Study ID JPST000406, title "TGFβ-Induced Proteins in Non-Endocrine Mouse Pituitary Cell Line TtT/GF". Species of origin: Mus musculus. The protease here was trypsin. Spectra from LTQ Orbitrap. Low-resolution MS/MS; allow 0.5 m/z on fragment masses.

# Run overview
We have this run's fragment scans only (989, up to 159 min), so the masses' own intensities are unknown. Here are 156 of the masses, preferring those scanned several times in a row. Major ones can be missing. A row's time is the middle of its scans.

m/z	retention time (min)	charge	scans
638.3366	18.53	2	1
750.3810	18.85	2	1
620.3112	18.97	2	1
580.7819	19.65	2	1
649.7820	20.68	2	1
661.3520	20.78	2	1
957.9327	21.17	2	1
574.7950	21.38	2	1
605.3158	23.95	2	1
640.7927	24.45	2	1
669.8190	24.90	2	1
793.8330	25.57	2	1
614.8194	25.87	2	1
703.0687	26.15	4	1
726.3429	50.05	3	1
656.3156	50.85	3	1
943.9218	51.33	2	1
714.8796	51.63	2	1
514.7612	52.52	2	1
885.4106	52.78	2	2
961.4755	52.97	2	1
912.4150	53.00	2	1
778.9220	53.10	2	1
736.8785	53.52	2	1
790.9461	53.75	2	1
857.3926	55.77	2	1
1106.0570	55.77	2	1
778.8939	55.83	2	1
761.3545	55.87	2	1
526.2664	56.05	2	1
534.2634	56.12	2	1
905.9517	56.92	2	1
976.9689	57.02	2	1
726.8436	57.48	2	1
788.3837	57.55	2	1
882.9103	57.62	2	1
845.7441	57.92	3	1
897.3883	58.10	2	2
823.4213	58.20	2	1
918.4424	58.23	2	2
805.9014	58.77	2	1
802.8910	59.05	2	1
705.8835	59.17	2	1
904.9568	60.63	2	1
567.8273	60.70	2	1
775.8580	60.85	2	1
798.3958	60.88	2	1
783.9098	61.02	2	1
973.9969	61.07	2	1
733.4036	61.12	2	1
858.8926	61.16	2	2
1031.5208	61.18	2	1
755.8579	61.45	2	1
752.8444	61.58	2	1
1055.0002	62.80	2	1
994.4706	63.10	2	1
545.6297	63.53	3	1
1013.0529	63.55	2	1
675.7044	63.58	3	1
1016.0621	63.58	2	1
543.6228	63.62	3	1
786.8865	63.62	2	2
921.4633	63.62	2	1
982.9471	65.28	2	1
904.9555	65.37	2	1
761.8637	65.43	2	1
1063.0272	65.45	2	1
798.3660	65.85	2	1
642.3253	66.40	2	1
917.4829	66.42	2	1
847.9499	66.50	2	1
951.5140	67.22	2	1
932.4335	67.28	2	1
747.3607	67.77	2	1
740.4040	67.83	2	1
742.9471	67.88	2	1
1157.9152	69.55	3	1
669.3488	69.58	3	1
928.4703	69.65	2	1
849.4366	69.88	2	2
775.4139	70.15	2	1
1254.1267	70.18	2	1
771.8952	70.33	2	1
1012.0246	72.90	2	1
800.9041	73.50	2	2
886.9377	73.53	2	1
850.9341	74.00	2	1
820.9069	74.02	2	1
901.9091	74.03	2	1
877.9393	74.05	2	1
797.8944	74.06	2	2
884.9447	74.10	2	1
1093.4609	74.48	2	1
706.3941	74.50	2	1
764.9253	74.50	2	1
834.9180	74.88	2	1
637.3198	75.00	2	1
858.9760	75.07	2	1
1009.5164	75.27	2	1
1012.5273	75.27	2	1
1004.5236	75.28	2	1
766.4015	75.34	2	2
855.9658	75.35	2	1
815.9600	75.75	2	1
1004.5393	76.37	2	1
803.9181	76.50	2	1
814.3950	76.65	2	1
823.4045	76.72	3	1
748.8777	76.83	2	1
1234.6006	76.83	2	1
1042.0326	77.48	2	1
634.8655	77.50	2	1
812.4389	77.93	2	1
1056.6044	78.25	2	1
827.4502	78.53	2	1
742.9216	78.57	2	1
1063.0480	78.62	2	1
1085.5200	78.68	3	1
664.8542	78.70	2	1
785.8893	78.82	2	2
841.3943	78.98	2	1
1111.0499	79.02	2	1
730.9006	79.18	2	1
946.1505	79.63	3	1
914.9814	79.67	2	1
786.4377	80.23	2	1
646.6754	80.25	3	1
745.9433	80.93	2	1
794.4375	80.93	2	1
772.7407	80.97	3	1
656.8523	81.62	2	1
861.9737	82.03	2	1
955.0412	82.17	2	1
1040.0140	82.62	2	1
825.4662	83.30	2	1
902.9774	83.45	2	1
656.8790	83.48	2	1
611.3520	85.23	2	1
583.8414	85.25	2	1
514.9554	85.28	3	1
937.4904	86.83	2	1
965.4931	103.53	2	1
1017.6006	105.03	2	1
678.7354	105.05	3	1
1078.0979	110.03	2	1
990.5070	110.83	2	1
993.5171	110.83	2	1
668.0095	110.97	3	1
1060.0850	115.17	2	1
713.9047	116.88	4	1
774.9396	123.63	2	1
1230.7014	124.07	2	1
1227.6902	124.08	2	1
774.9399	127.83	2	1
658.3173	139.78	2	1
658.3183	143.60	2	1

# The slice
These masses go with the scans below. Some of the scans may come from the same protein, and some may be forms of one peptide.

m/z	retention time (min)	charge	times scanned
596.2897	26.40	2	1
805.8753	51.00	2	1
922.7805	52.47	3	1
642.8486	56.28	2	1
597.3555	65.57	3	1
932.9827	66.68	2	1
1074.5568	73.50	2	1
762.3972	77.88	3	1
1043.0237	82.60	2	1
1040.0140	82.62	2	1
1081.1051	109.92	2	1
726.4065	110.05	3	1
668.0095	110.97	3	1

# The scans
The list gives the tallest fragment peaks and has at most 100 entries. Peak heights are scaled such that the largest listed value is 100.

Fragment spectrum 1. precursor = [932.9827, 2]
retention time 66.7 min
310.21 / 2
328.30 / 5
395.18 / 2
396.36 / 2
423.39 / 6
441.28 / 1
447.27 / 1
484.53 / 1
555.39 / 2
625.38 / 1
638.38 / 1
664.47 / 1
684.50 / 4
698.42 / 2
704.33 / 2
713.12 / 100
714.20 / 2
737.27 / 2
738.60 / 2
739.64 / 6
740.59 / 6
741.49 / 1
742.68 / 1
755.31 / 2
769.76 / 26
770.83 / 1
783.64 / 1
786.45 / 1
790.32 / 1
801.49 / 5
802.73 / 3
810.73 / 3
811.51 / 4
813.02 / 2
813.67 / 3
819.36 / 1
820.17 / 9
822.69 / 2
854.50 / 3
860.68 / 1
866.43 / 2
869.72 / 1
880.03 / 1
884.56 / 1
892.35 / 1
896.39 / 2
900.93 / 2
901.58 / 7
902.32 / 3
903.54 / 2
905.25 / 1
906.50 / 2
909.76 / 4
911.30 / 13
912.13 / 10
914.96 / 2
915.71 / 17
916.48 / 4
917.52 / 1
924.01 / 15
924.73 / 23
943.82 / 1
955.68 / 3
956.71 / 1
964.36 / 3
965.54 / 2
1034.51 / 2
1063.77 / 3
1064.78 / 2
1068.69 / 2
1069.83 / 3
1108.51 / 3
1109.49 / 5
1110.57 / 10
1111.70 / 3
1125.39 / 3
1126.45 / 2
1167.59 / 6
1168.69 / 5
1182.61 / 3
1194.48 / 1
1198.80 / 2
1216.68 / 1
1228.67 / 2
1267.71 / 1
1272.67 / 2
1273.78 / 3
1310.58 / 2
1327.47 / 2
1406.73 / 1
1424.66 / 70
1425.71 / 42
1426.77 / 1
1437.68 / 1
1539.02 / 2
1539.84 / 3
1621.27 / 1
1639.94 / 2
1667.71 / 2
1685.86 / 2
Best candidate: LLTLPC[Carbamidomethyl]GPAEEEFVQR[Label:13C(6)] (secure, 99%)
Source protein: Small ribosomal subunit protein uS9m (Mrps9, Q9D7N3)
Matched peaks:
* 310.21 = b3-H2O+
* 328.30 = b3+
* 423.39 = b4-H2O+
* 684.50 = y5+
* 713.12 = y12++
* 755.31 = b7+
* 769.76 = y13++
* 820.17 = y14++
* 906.50 = b9-NH3+
* 924.01 = parent-H2O++
* 1110.57 = y9+
* 1111.70 = y9+ isotope
* 1167.59 = y10+
* 1168.69 = y10+ isotope
* 1327.47 = y11+
* 1424.66 = y12+
* 1425.71 = y12+ isotope

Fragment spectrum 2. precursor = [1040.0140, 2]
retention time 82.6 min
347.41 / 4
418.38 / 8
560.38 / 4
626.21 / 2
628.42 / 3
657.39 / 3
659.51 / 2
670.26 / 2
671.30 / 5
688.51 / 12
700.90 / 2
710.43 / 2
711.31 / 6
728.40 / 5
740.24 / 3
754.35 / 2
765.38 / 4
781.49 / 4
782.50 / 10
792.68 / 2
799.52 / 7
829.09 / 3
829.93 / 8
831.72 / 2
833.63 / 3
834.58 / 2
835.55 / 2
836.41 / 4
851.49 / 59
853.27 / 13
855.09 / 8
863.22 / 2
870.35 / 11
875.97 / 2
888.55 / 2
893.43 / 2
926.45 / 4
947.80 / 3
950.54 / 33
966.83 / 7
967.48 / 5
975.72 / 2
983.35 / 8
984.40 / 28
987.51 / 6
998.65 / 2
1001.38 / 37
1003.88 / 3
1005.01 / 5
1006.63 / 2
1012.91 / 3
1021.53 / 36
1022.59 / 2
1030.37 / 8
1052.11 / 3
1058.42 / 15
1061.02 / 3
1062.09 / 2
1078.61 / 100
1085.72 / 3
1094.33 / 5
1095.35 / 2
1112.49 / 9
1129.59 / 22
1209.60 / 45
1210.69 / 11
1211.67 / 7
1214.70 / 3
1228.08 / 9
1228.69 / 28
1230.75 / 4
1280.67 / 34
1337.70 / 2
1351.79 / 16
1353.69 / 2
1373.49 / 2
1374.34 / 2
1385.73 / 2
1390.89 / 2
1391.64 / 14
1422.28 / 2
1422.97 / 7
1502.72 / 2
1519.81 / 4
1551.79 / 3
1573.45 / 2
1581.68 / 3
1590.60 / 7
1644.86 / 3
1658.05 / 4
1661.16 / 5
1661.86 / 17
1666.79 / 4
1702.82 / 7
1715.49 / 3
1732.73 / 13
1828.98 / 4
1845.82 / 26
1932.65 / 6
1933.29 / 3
Best candidate: NINADEAAAMGAVYQAAALSK (secure, 99%)
Source protein: Hypoxia up-regulated protein 1 (Hyou1, Q9JKR6)
Matched peaks:
* 347.41 = y3+
* 418.38 = y4+
* 560.38 = y6+
* 657.39 = b6+
* 671.30 = y7-NH3+
* 688.51 = y7+
* 710.43 = b7-H2O+
* 711.31 = b7-NH3+
* 728.40 = b7+
* 781.49 = b8-H2O+
* 782.50 = b8-NH3+
* 799.52 = b8+
* 851.49 = y8+
* 853.27 = b9-NH3+
* 870.35 = b9+
* 926.45 = y19++
* 950.54 = y9+
* 984.40 = b10-NH3+
* 1001.38 = b10+
* 1021.53 = y10+
* 1022.59 = y10+ isotope
* 1058.42 = b11+
* 1078.61 = y11+
* 1112.49 = b12-NH3+
* 1129.59 = b12+
* 1209.60 = y12+
* 1210.69 = y12+ isotope
* 1228.69 = b13+
* 1280.67 = y13+
* 1351.79 = y14+
* 1373.49 = b14-H2O+
* 1374.34 = b14-H2O+ isotope
* 1391.64 = b14+
* 1502.72 = b15-NH3+
* 1519.81 = b15+
* 1551.79 = y16+
* 1590.60 = b16+
* 1644.86 = b17-NH3+
* 1661.86 = b17+
* 1666.79 = y17+
* 1732.73 = b18+
* 1828.98 = b19-NH3+
* 1845.82 = b19+

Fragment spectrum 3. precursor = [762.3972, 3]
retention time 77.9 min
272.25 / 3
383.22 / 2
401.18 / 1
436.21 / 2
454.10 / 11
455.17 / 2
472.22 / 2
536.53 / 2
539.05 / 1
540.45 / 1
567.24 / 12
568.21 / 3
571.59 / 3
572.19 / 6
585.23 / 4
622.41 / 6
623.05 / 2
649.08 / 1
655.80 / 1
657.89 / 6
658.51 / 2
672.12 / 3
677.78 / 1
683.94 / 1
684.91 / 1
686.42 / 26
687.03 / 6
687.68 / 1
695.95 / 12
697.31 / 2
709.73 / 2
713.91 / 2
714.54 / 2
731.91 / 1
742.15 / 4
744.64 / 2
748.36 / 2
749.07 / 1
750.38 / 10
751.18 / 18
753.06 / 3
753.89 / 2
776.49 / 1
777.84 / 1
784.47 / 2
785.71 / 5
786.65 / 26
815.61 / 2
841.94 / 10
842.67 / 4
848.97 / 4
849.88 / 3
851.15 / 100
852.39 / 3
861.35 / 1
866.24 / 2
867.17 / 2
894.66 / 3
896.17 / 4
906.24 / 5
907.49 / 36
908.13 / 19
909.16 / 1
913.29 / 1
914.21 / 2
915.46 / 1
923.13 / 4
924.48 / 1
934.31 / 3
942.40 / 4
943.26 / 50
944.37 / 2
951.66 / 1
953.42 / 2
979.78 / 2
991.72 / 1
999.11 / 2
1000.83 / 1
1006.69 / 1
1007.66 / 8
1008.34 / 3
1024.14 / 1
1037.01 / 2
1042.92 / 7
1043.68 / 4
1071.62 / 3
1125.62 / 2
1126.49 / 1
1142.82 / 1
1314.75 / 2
Best candidate: EAAEAIEAEGATAPLTELLHSR[Label:13C(6)] (secure, 99%)
Source protein: Catenin beta-1 (Ctnnb1, Q02248)
Matched peaks:
* 272.25 = b3+
* 536.53 = y9++
* 572.19 = y10++
* 686.42 = y13++ or a7+
* 695.95 = y20+++
* 751.18 = y14++
* 785.71 = b8+
* 786.65 = y15++
* 851.15 = y16++
* 907.49 = y17++
* 943.26 = y18++
* 1042.92 = b11+

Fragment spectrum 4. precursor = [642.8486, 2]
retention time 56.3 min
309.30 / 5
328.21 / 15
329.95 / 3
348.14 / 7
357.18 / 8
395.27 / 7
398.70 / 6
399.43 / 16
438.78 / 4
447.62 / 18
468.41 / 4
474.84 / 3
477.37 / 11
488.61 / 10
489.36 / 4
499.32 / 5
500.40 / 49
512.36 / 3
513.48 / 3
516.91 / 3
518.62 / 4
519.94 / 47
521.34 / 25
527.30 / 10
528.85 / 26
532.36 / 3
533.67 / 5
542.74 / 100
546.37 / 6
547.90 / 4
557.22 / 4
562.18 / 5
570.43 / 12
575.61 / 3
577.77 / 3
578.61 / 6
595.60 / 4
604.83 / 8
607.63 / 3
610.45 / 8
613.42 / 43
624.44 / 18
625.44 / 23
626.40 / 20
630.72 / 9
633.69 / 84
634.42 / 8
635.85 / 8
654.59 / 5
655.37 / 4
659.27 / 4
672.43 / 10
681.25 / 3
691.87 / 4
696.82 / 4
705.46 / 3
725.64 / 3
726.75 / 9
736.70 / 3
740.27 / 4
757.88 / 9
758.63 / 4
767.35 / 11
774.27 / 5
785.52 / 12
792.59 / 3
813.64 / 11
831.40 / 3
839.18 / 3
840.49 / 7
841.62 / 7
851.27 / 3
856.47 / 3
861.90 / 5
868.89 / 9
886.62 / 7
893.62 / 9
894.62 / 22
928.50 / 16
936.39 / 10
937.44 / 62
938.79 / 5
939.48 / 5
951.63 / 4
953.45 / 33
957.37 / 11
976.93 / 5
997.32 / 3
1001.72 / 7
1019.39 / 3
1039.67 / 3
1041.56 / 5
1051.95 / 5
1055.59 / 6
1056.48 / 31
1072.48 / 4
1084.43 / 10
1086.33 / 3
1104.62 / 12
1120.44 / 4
Best candidate: VEQDSLLTAFR[Label:13C(6)] (secure, 99%)
Source protein: Ataxin-10 (Atxn10, P28658)
Matched peaks:
* 328.21 = y2+
* 357.18 = b3+
* 399.43 = y3+
* 500.40 = y4+
* 519.94 = y9-H2O++
* 528.85 = y9++
* 613.42 = y5+
* 633.69 = parent-H2O++
* 672.43 = b6+
* 726.75 = y6+
* 767.35 = b7-H2O+
* 785.52 = b7+
* 813.64 = y7+
* 886.62 = b8+
* 928.50 = y8+
* 939.48 = b9-H2O+
* 957.37 = b9+
* 1056.48 = y9+
* 1104.62 = b10+

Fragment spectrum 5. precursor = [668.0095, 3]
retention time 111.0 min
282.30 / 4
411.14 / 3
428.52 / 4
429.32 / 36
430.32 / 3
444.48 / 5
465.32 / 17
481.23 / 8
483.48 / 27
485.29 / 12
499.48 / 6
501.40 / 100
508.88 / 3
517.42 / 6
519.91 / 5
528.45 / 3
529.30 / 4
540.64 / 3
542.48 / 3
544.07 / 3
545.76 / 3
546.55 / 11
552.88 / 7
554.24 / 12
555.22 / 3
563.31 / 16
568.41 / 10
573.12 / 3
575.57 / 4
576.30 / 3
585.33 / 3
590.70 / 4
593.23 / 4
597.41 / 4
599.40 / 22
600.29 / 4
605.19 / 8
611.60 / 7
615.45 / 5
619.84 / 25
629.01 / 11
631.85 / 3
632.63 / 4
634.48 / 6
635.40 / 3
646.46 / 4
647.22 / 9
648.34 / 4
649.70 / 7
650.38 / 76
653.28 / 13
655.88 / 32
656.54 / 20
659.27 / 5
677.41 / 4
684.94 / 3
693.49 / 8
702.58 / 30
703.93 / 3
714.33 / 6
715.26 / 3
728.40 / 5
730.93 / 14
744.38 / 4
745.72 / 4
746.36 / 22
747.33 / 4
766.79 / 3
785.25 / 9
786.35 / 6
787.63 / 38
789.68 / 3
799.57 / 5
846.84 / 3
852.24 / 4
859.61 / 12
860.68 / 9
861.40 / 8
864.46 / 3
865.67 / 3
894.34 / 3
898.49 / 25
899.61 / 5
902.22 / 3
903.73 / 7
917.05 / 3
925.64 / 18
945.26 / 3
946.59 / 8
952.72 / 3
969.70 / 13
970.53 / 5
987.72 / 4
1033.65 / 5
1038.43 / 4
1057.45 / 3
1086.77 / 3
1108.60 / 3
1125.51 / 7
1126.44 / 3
Best candidate: VPSTEAEALASSLM[Oxidation]GLFEK[Label:13C(6)] (secure, 99%)
Source protein: Rab GDP dissociation inhibitor beta (Gdi2, Q61598)
Matched peaks:
* 282.30 = y2+
* 429.32 = y3+
* 485.29 = b10++
* 542.48 = y4+
* 563.31 = b12-H2O++
* 585.33 = b6+
* 599.40 = y5+
* 600.29 = y5+ isotope
* 619.84 = b13-H2O++
* 629.01 = b13++
* 693.49 = b14-H2O++
* 702.58 = b14++
* 714.33 = b7+
* 715.26 = b7+ isotope
* 730.93 = b15++
* 746.36 = y6+
* 747.33 = y6+ isotope
* 785.25 = b8+
* 786.35 = b8+ isotope
* 787.63 = b16++
* 859.61 = y7+
* 860.68 = y7+ isotope
* 861.40 = b17++
* 898.49 = b9+
* 899.61 = b9+ isotope
* 925.64 = b18++
* 946.59 = y8+
* 969.70 = b10+
* 970.53 = b10+ isotope
* 1033.65 = y9+

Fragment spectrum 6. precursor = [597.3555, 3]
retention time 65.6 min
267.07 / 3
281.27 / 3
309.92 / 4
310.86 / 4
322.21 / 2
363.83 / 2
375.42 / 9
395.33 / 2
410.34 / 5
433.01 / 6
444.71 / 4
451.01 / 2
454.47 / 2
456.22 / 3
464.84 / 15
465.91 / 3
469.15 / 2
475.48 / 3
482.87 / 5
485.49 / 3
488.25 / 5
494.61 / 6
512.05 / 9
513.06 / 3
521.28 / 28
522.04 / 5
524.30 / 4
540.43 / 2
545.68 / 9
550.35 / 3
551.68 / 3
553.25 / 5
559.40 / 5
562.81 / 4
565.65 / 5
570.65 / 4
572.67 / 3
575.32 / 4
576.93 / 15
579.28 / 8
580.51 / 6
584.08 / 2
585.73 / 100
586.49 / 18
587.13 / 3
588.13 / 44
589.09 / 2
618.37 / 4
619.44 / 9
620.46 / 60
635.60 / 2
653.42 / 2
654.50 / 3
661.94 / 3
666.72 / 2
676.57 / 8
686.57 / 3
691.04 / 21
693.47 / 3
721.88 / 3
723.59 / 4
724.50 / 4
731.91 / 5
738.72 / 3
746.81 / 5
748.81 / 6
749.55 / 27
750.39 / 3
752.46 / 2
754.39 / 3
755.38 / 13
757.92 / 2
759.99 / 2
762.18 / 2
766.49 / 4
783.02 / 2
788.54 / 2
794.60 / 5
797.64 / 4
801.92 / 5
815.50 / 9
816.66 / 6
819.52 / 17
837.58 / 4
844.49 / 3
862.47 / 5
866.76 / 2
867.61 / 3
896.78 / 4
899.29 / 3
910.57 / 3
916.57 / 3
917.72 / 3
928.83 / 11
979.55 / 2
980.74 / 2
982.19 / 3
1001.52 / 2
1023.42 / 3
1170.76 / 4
Best candidate: EIR[Label:13C(6)]PALELLEPIEQK[Label:13C(6)] (secure, 99%)
Source protein: Rab GDP dissociation inhibitor beta (Gdi2, Q61598)
Matched peaks:
* 281.27 = y2+
* 375.42 = y6++
* 410.34 = y3+
* 464.84 = b8++
* 521.28 = b9++
* 576.93 = b10-H2O++
* 585.73 = b10++
* 620.46 = y5+
* 686.57 = b6+
* 691.04 = b12++
* 693.47 = y12++
* 749.55 = y6+
* 750.39 = y6+ isotope
* 755.38 = b13++
* 815.50 = b7+
* 816.66 = b7+ isotope
* 819.52 = b14++
* 928.83 = b8+
* 1170.76 = b10+

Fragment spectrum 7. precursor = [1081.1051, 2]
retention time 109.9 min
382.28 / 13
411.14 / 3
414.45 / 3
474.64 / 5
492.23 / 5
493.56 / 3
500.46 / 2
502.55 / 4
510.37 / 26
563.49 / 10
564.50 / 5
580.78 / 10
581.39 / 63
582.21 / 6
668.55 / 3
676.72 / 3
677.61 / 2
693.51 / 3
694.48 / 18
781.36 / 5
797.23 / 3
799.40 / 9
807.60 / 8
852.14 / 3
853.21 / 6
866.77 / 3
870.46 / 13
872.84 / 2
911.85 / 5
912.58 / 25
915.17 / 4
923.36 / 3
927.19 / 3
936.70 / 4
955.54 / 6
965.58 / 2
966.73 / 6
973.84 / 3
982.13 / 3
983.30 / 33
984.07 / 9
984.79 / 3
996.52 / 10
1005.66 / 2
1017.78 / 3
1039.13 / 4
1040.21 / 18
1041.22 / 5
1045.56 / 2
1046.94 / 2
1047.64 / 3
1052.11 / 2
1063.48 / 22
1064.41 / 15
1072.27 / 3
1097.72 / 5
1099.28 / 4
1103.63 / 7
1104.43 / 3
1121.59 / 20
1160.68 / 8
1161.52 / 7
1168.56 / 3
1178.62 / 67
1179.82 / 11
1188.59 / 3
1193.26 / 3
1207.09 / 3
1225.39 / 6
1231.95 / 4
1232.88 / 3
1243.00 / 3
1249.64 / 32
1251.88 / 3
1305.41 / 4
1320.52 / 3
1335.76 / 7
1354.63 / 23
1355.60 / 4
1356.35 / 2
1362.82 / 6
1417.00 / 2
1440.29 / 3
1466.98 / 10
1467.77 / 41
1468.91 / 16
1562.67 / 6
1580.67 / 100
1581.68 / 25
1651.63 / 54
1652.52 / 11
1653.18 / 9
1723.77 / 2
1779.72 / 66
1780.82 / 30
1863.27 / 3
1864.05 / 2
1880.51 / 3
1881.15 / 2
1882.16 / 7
Best candidate: MADAIILAIAGGQELLAQTQK[Label:13C(6)] (secure, 99%)
Source protein: Protein transport protein Sec31A (Sec31a, Q3UPL0)
Matched peaks:
* 382.28 = y3+
* 492.23 = y4-H2O+
* 510.37 = y4+
* 580.78 = y11-H2O++
* 581.39 = y5+
* 582.21 = y5+ isotope
* 694.48 = y6+
* 781.36 = b8-H2O+
* 799.40 = b8+
* 807.60 = y7+
* 912.58 = b9+
* 936.70 = y8+
* 955.54 = a10+
* 965.58 = b10-H2O+
* 983.30 = b10+
* 1097.72 = b12+
* 1103.63 = y10-H2O+
* 1104.43 = y10-H2O+ isotope
* 1121.59 = y10+
* 1160.68 = y11-H2O+
* 1178.62 = y11+
* 1249.64 = y12+
* 1354.63 = b14+
* 1355.60 = b14+ isotope
* 1362.82 = y13+
* 1467.77 = b15+
* 1468.91 = b15+ isotope
* 1562.67 = b16-H2O+
* 1580.67 = b16+
* 1581.68 = b16+ isotope
* 1651.63 = b17+
* 1652.52 = b17+ isotope
* 1779.72 = b18+
* 1780.82 = b18+ isotope
* 1881.15 = b19+

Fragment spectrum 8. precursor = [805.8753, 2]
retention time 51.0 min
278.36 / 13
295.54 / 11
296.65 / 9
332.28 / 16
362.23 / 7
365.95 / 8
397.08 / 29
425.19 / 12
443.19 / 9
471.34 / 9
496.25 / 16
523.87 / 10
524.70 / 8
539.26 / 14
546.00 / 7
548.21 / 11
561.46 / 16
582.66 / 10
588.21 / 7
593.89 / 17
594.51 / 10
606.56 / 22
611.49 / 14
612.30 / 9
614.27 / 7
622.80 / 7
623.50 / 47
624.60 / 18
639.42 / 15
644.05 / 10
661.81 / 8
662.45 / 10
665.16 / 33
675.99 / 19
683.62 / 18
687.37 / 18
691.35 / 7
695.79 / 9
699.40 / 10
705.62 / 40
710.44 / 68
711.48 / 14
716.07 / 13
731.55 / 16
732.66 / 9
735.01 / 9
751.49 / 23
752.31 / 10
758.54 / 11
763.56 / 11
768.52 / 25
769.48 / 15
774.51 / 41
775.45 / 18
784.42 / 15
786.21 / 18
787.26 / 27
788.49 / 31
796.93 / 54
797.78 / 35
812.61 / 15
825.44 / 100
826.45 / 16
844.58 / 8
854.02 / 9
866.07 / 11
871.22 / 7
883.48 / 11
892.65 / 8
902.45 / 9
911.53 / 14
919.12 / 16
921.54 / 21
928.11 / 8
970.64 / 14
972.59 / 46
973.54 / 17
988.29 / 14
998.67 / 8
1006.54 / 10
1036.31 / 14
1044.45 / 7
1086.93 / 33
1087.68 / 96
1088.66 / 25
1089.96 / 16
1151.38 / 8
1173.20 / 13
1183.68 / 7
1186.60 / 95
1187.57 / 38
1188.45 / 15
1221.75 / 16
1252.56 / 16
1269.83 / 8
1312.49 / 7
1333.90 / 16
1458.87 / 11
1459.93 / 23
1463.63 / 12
Best candidate: GYGFVDFDSPSSAQK[Label:13C(6)] (secure, 99%)
Source protein: RNA-binding motif, single-stranded-interacting protein 2 (Rbms2, Q8VC70)
Matched peaks:
* 278.36 = b3+
* 425.19 = b4+
* 496.25 = a5+
* 593.89 = y11++
* 623.50 = y6+
* 624.60 = y6+ isotope
* 639.42 = b6+
* 710.44 = y7+
* 711.48 = y7+ isotope
* 768.52 = b7-H2O+ or y14-H2O++
* 786.21 = b7+
* 796.93 = parent-H2O++
* 825.44 = y8+
* 826.45 = y8+ isotope
* 883.48 = b8-H2O+
* 972.59 = y9+
* 973.54 = y9+ isotope
* 988.29 = b9+
* 1087.68 = y10+
* 1088.66 = y10+ isotope
* 1186.60 = y11+
* 1187.57 = y11+ isotope
* 1312.49 = b13-H2O+
* 1458.87 = b14+

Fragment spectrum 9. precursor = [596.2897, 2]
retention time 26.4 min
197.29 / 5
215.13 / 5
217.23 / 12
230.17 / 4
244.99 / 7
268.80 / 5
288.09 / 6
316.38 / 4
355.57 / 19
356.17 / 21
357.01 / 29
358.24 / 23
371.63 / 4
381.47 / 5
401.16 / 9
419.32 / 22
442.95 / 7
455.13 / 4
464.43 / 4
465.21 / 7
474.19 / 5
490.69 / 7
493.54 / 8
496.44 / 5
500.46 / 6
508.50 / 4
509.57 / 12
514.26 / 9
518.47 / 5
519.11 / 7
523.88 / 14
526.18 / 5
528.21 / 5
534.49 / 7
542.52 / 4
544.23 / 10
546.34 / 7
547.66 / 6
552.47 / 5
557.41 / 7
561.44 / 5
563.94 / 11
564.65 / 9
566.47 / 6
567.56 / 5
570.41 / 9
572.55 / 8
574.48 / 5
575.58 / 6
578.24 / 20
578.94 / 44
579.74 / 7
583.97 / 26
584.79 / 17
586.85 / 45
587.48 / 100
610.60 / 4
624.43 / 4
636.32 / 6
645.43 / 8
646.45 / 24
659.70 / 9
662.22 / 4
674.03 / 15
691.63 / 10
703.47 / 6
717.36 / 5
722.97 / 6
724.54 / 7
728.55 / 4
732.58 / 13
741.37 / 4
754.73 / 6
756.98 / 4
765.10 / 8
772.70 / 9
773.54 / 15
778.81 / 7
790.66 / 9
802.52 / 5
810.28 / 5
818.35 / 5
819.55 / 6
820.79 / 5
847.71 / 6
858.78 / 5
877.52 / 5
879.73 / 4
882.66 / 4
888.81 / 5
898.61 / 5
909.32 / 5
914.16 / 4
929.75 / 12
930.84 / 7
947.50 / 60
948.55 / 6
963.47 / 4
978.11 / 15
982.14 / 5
Best candidate: MIETAQVDER (uncertain, 55%); or anything else (uncertain, 45%)
Source protein: Ras-related protein Rab-21 (Rab21, P35282), if the peptide is right
Matched peaks:
* 217.23 = a2+
* 356.17 = b3-H2O+
* 419.32 = y3+
* 546.34 = b5+
* 587.48 = parent-H2O++
* 646.45 = y5+
* 773.54 = b7+
* 947.50 = y8+
* 948.55 = y8+ isotope

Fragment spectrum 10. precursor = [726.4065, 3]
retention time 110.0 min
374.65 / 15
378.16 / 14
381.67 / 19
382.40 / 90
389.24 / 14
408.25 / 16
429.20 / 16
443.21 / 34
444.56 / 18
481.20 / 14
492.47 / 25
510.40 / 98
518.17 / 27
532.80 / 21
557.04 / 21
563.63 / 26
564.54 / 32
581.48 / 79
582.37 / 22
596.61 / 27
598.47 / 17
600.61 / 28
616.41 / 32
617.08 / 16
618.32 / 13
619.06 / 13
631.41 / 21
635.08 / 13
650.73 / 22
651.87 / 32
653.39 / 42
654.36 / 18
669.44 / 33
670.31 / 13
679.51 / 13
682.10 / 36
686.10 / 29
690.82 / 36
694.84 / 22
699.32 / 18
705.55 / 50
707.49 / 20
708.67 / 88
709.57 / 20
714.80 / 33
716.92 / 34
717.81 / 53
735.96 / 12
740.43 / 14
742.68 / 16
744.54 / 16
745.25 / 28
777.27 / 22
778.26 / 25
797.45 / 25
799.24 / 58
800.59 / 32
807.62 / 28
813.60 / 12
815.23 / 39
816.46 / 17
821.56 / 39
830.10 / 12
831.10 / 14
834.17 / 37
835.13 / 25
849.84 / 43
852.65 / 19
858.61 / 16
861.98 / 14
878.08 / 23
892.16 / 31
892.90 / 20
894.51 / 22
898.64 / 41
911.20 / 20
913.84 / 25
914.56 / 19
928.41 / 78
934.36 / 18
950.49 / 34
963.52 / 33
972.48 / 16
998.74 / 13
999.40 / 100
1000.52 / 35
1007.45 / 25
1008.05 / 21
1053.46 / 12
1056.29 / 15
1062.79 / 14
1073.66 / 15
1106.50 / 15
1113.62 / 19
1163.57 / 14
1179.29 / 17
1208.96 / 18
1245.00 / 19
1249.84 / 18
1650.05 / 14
Compared with scan 7, the neutral mass is about 16.00 Da heavier. Recurring here: scan 7's y3+, y4+, y5+, y7+ and y12+. Shifted by that mass: scan 7's b8+ to 815.23, b9+ to 928.41, b10+ to 999.40, b12+ to 1113.62.
Best candidate: M[Oxidation]ADAIILAIAGGQELLAQTQK[Label:13C(6)] (secure, 99%)
Source protein: Protein transport protein Sec31A (Sec31a, Q3UPL0)
Matched peaks:
* 382.40 = y3+
* 510.40 = y4+
* 518.17 = b5+
* 581.48 = y5+
* 582.37 = y5+ isotope
* 631.41 = b6+
* 682.10 = y13++
* 686.10 = b14++
* 717.81 = y14++
* 742.68 = b15++
* 744.54 = b7+
* 797.45 = b8-H2O+
* 799.24 = b16++
* 807.62 = y7+
* 815.23 = b8+
* 898.64 = b18++
* 928.41 = b9+
* 999.40 = b10+
* 1000.52 = b10+ isotope
* 1113.62 = b12+
* 1249.84 = y12+

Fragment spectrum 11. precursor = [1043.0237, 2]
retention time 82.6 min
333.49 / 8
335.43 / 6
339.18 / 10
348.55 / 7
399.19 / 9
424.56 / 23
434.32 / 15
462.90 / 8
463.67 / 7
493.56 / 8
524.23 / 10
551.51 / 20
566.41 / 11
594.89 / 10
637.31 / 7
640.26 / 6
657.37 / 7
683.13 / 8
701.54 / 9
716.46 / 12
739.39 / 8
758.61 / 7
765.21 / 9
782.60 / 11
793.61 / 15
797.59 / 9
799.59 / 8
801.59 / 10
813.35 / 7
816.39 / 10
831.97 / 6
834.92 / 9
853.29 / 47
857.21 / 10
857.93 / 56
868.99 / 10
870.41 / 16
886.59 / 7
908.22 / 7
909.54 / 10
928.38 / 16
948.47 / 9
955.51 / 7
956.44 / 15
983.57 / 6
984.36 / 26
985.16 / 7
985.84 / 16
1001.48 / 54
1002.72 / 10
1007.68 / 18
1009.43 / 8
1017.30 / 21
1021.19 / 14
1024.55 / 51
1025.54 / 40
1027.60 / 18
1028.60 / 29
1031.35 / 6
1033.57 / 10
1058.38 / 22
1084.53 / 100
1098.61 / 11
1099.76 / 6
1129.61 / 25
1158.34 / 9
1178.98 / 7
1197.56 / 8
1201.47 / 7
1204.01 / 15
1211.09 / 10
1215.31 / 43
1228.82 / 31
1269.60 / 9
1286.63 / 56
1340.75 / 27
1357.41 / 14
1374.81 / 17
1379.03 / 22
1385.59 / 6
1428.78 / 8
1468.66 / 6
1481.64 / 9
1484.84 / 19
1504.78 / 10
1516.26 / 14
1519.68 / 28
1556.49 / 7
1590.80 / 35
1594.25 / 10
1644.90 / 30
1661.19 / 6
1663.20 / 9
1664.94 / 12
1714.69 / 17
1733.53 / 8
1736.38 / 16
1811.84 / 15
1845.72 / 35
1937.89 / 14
Against scan 2, this peptide measures about 6.02 Da heavier. Recurring here: scan 2's b9+, b10+, b11+, b12+, b13+, b15+, b16+ and b19+. Shifted by that mass: scan 2's y6+ to 566.41, y9+ to 956.44, y10+ to 1027.60, y11+ to 1084.53, y12+ to 1215.31.
Best candidate: NINADEAAAMGAVYQAAALSK[Label:13C(6)] (secure, 99%)
Source protein: Hypoxia up-regulated protein 1 (Hyou1, Q9JKR6)
Matched peaks:
* 335.43 = y3-H2O+
* 566.41 = y6+
* 640.26 = b6-NH3+
* 657.37 = b6+
* 799.59 = b8+
* 853.29 = b9-NH3+
* 870.41 = b9+
* 956.44 = y9+
* 983.57 = b10-H2O+
* 984.36 = b10-NH3+
* 985.16 = b10-NH3+ isotope
* 1001.48 = b10+
* 1009.43 = y10-H2O+
* 1027.60 = y10+
* 1058.38 = b11+
* 1084.53 = y11+
* 1129.61 = b12+
* 1197.56 = y12-H2O+
* 1215.31 = y12+
* 1228.82 = b13+
* 1269.60 = y13-NH3+
* 1286.63 = y13+
* 1340.75 = y14-NH3+
* 1428.78 = y15+
* 1519.68 = b15+
* 1590.80 = b16+
* 1644.90 = b17-NH3+
* 1714.69 = b18-H2O+
* 1845.72 = b19+

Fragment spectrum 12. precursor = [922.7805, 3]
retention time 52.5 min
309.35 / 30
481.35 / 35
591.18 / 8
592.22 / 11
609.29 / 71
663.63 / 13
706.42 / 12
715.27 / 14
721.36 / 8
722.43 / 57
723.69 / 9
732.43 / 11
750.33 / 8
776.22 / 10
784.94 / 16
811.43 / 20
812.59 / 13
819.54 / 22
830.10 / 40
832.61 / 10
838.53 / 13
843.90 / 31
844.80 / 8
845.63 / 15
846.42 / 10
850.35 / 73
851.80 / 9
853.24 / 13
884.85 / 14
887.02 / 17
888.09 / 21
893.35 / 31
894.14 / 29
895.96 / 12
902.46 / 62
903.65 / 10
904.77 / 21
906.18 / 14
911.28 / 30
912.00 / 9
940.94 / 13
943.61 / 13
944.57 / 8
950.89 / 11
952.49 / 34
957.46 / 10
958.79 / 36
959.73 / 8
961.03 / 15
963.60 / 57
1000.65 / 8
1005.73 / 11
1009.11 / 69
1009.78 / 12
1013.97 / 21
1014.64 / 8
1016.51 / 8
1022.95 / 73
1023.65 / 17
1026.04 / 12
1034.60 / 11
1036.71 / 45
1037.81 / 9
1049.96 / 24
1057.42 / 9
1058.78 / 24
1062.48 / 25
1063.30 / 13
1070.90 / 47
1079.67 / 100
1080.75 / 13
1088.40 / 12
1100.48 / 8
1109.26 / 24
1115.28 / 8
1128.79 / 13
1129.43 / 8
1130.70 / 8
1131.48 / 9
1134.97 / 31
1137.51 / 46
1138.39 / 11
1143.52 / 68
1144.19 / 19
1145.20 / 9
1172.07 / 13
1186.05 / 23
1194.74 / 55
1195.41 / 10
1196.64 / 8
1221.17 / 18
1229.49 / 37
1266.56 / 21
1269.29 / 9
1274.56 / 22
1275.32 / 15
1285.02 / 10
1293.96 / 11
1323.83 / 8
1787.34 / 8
Best candidate: FAC[Carbamidomethyl]NGTVIEHPEYGEVIQLQGDQR[Label:13C(6)] (secure, 99%)
Source protein: Eukaryotic translation initiation factor 1b (Eif1b, Q9CXU9) (or a close relative)
Matched peaks:
* 309.35 = y2+
* 481.35 = y4+
* 609.29 = y5+
* 706.42 = y12++ or y18+++
* 722.43 = y6+
* 732.43 = b7-H2O+
* 750.33 = b7+
* 819.54 = y14++
* 843.90 = b15-H2O++
* 850.35 = y7+
* 853.24 = b15++
* 888.09 = y15++
* 902.46 = b16++
* 952.49 = y16++
* 958.79 = b17++
* 963.60 = y8+
* 1009.11 = y17++
* 1013.97 = b18-H2O++
* 1022.95 = b18++
* 1058.78 = y18++
* 1062.48 = y9+
* 1063.30 = y9+ isotope
* 1079.67 = b19++
* 1109.26 = y19++
* 1129.43 = b10+
* 1137.51 = y20++
* 1143.52 = b20++
* 1172.07 = b21++
* 1194.74 = y21++
* 1229.49 = b22++
* 1274.56 = y22++
* 1293.96 = b23++

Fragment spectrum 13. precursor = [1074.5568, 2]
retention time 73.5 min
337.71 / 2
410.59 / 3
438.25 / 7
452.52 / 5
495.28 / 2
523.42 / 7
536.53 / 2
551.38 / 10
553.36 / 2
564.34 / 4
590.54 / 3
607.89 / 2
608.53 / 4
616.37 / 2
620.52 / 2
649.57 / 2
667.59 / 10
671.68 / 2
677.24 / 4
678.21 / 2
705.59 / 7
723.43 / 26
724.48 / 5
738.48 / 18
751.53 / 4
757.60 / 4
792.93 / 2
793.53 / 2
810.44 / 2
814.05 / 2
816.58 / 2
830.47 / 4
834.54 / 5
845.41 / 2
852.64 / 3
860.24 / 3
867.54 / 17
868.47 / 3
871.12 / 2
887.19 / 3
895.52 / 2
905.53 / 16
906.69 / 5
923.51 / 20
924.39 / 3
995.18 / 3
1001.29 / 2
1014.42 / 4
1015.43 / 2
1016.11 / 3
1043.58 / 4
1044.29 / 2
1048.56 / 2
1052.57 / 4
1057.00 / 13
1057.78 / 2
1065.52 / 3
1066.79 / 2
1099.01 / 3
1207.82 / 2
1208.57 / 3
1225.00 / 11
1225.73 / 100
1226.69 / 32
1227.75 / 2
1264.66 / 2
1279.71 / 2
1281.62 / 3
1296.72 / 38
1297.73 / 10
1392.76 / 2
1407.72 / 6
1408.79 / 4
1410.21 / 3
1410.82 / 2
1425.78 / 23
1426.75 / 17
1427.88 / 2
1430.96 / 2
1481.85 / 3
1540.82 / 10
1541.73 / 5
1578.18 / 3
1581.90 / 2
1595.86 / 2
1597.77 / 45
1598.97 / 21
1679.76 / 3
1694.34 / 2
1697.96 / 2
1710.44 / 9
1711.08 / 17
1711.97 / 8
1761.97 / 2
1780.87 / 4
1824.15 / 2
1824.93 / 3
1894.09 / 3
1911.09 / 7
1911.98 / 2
Best candidate: PGGLLLGDEAPNFEANTTIGR[Label:13C(6)] (secure, 99%)
Source protein: Peroxiredoxin-6 (Prdx6, O08709)
Matched peaks:
* 438.25 = b5+
* 523.42 = a6+
* 551.38 = b6+
* 553.36 = y5+
* 590.54 = b7-H2O+
* 608.53 = b7+
* 667.59 = y6+
* 705.59 = b8-H2O+
* 723.43 = b8+
* 724.48 = b8+ isotope
* 738.48 = y7+
* 834.54 = b9-H2O+
* 852.64 = b9+
* 867.54 = y8+
* 868.47 = y8+ isotope
* 895.52 = a10+
* 905.53 = b10-H2O+
* 906.69 = b10-H2O+ isotope
* 923.51 = b10+
* 924.39 = b10+ isotope
* 1208.57 = y11-NH3+
* 1225.73 = y11+
* 1226.69 = y11+ isotope
* 1264.66 = b13-NH3+
* 1279.71 = y12-NH3+
* 1281.62 = b13+
* 1296.72 = y12+
* 1297.73 = y12+ isotope
* 1392.76 = b14-H2O+
* 1407.72 = y13-H2O+
* 1410.82 = b14+
* 1425.78 = y13+
* 1426.75 = y13+ isotope
* 1481.85 = b15+
* 1540.82 = y14+
* 1541.73 = y14+ isotope
* 1595.86 = b16+
* 1597.77 = y15+
* 1679.76 = b17-NH3+
* 1711.08 = y16+
* 1711.97 = y16+ isotope
* 1780.87 = b18-NH3+
* 1894.09 = b19-NH3+
* 1911.09 = b19+
* 1911.98 = b19+ isotope

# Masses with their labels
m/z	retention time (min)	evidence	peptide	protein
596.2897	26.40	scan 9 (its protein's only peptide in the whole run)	MIETAQVDER (uncertain)	Rab21, if the peptide is right (rests on one peptide)
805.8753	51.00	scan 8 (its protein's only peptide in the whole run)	GYGFVDFDSPSSAQK[Label:13C(6)]	Rbms2 (rests on one peptide)
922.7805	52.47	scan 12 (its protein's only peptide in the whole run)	FAC[Carbamidomethyl]NGTVIEHPEYGEVIQLQGDQR[Label:13C(6)]	Eif1b (or a close relative) (rests on one peptide)
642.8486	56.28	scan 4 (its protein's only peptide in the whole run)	VEQDSLLTAFR[Label:13C(6)]	Atxn10 (rests on one peptide)
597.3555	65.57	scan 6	EIR[Label:13C(6)]PALELLEPIEQK[Label:13C(6)]	Gdi2
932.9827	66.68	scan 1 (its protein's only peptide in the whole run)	LLTLPC[Carbamidomethyl]GPAEEEFVQR[Label:13C(6)]	Mrps9 (rests on one peptide)
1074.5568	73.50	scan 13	PGGLLLGDEAPNFEANTTIGR[Label:13C(6)]	Prdx6
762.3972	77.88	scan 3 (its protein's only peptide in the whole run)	EAAEAIEAEGATAPLTELLHSR[Label:13C(6)]	Ctnnb1 (rests on one peptide)
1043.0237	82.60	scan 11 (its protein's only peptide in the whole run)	NINADEAAAMGAVYQAAALSK[Label:13C(6)]	Hyou1 (rests on one peptide)
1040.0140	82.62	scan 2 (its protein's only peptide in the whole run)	NINADEAAAMGAVYQAAALSK	Hyou1 (rests on one peptide)
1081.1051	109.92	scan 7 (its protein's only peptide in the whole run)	MADAIILAIAGGQELLAQTQK[Label:13C(6)]	Sec31a (rests on one peptide)
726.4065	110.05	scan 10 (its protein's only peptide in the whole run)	M[Oxidation]ADAIILAIAGGQELLAQTQK[Label:13C(6)]	Sec31a (rests on one peptide)
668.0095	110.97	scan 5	VPSTEAEALASSLM[Oxidation]GLFEK[Label:13C(6)]	Gdi2

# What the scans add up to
- Scans 5 and 6: 2 peptides of Rab GDP dissociation inhibitor beta (Gdi2, Q61598). These scans cover residues 119-137 and 365-379 of its 445 residues.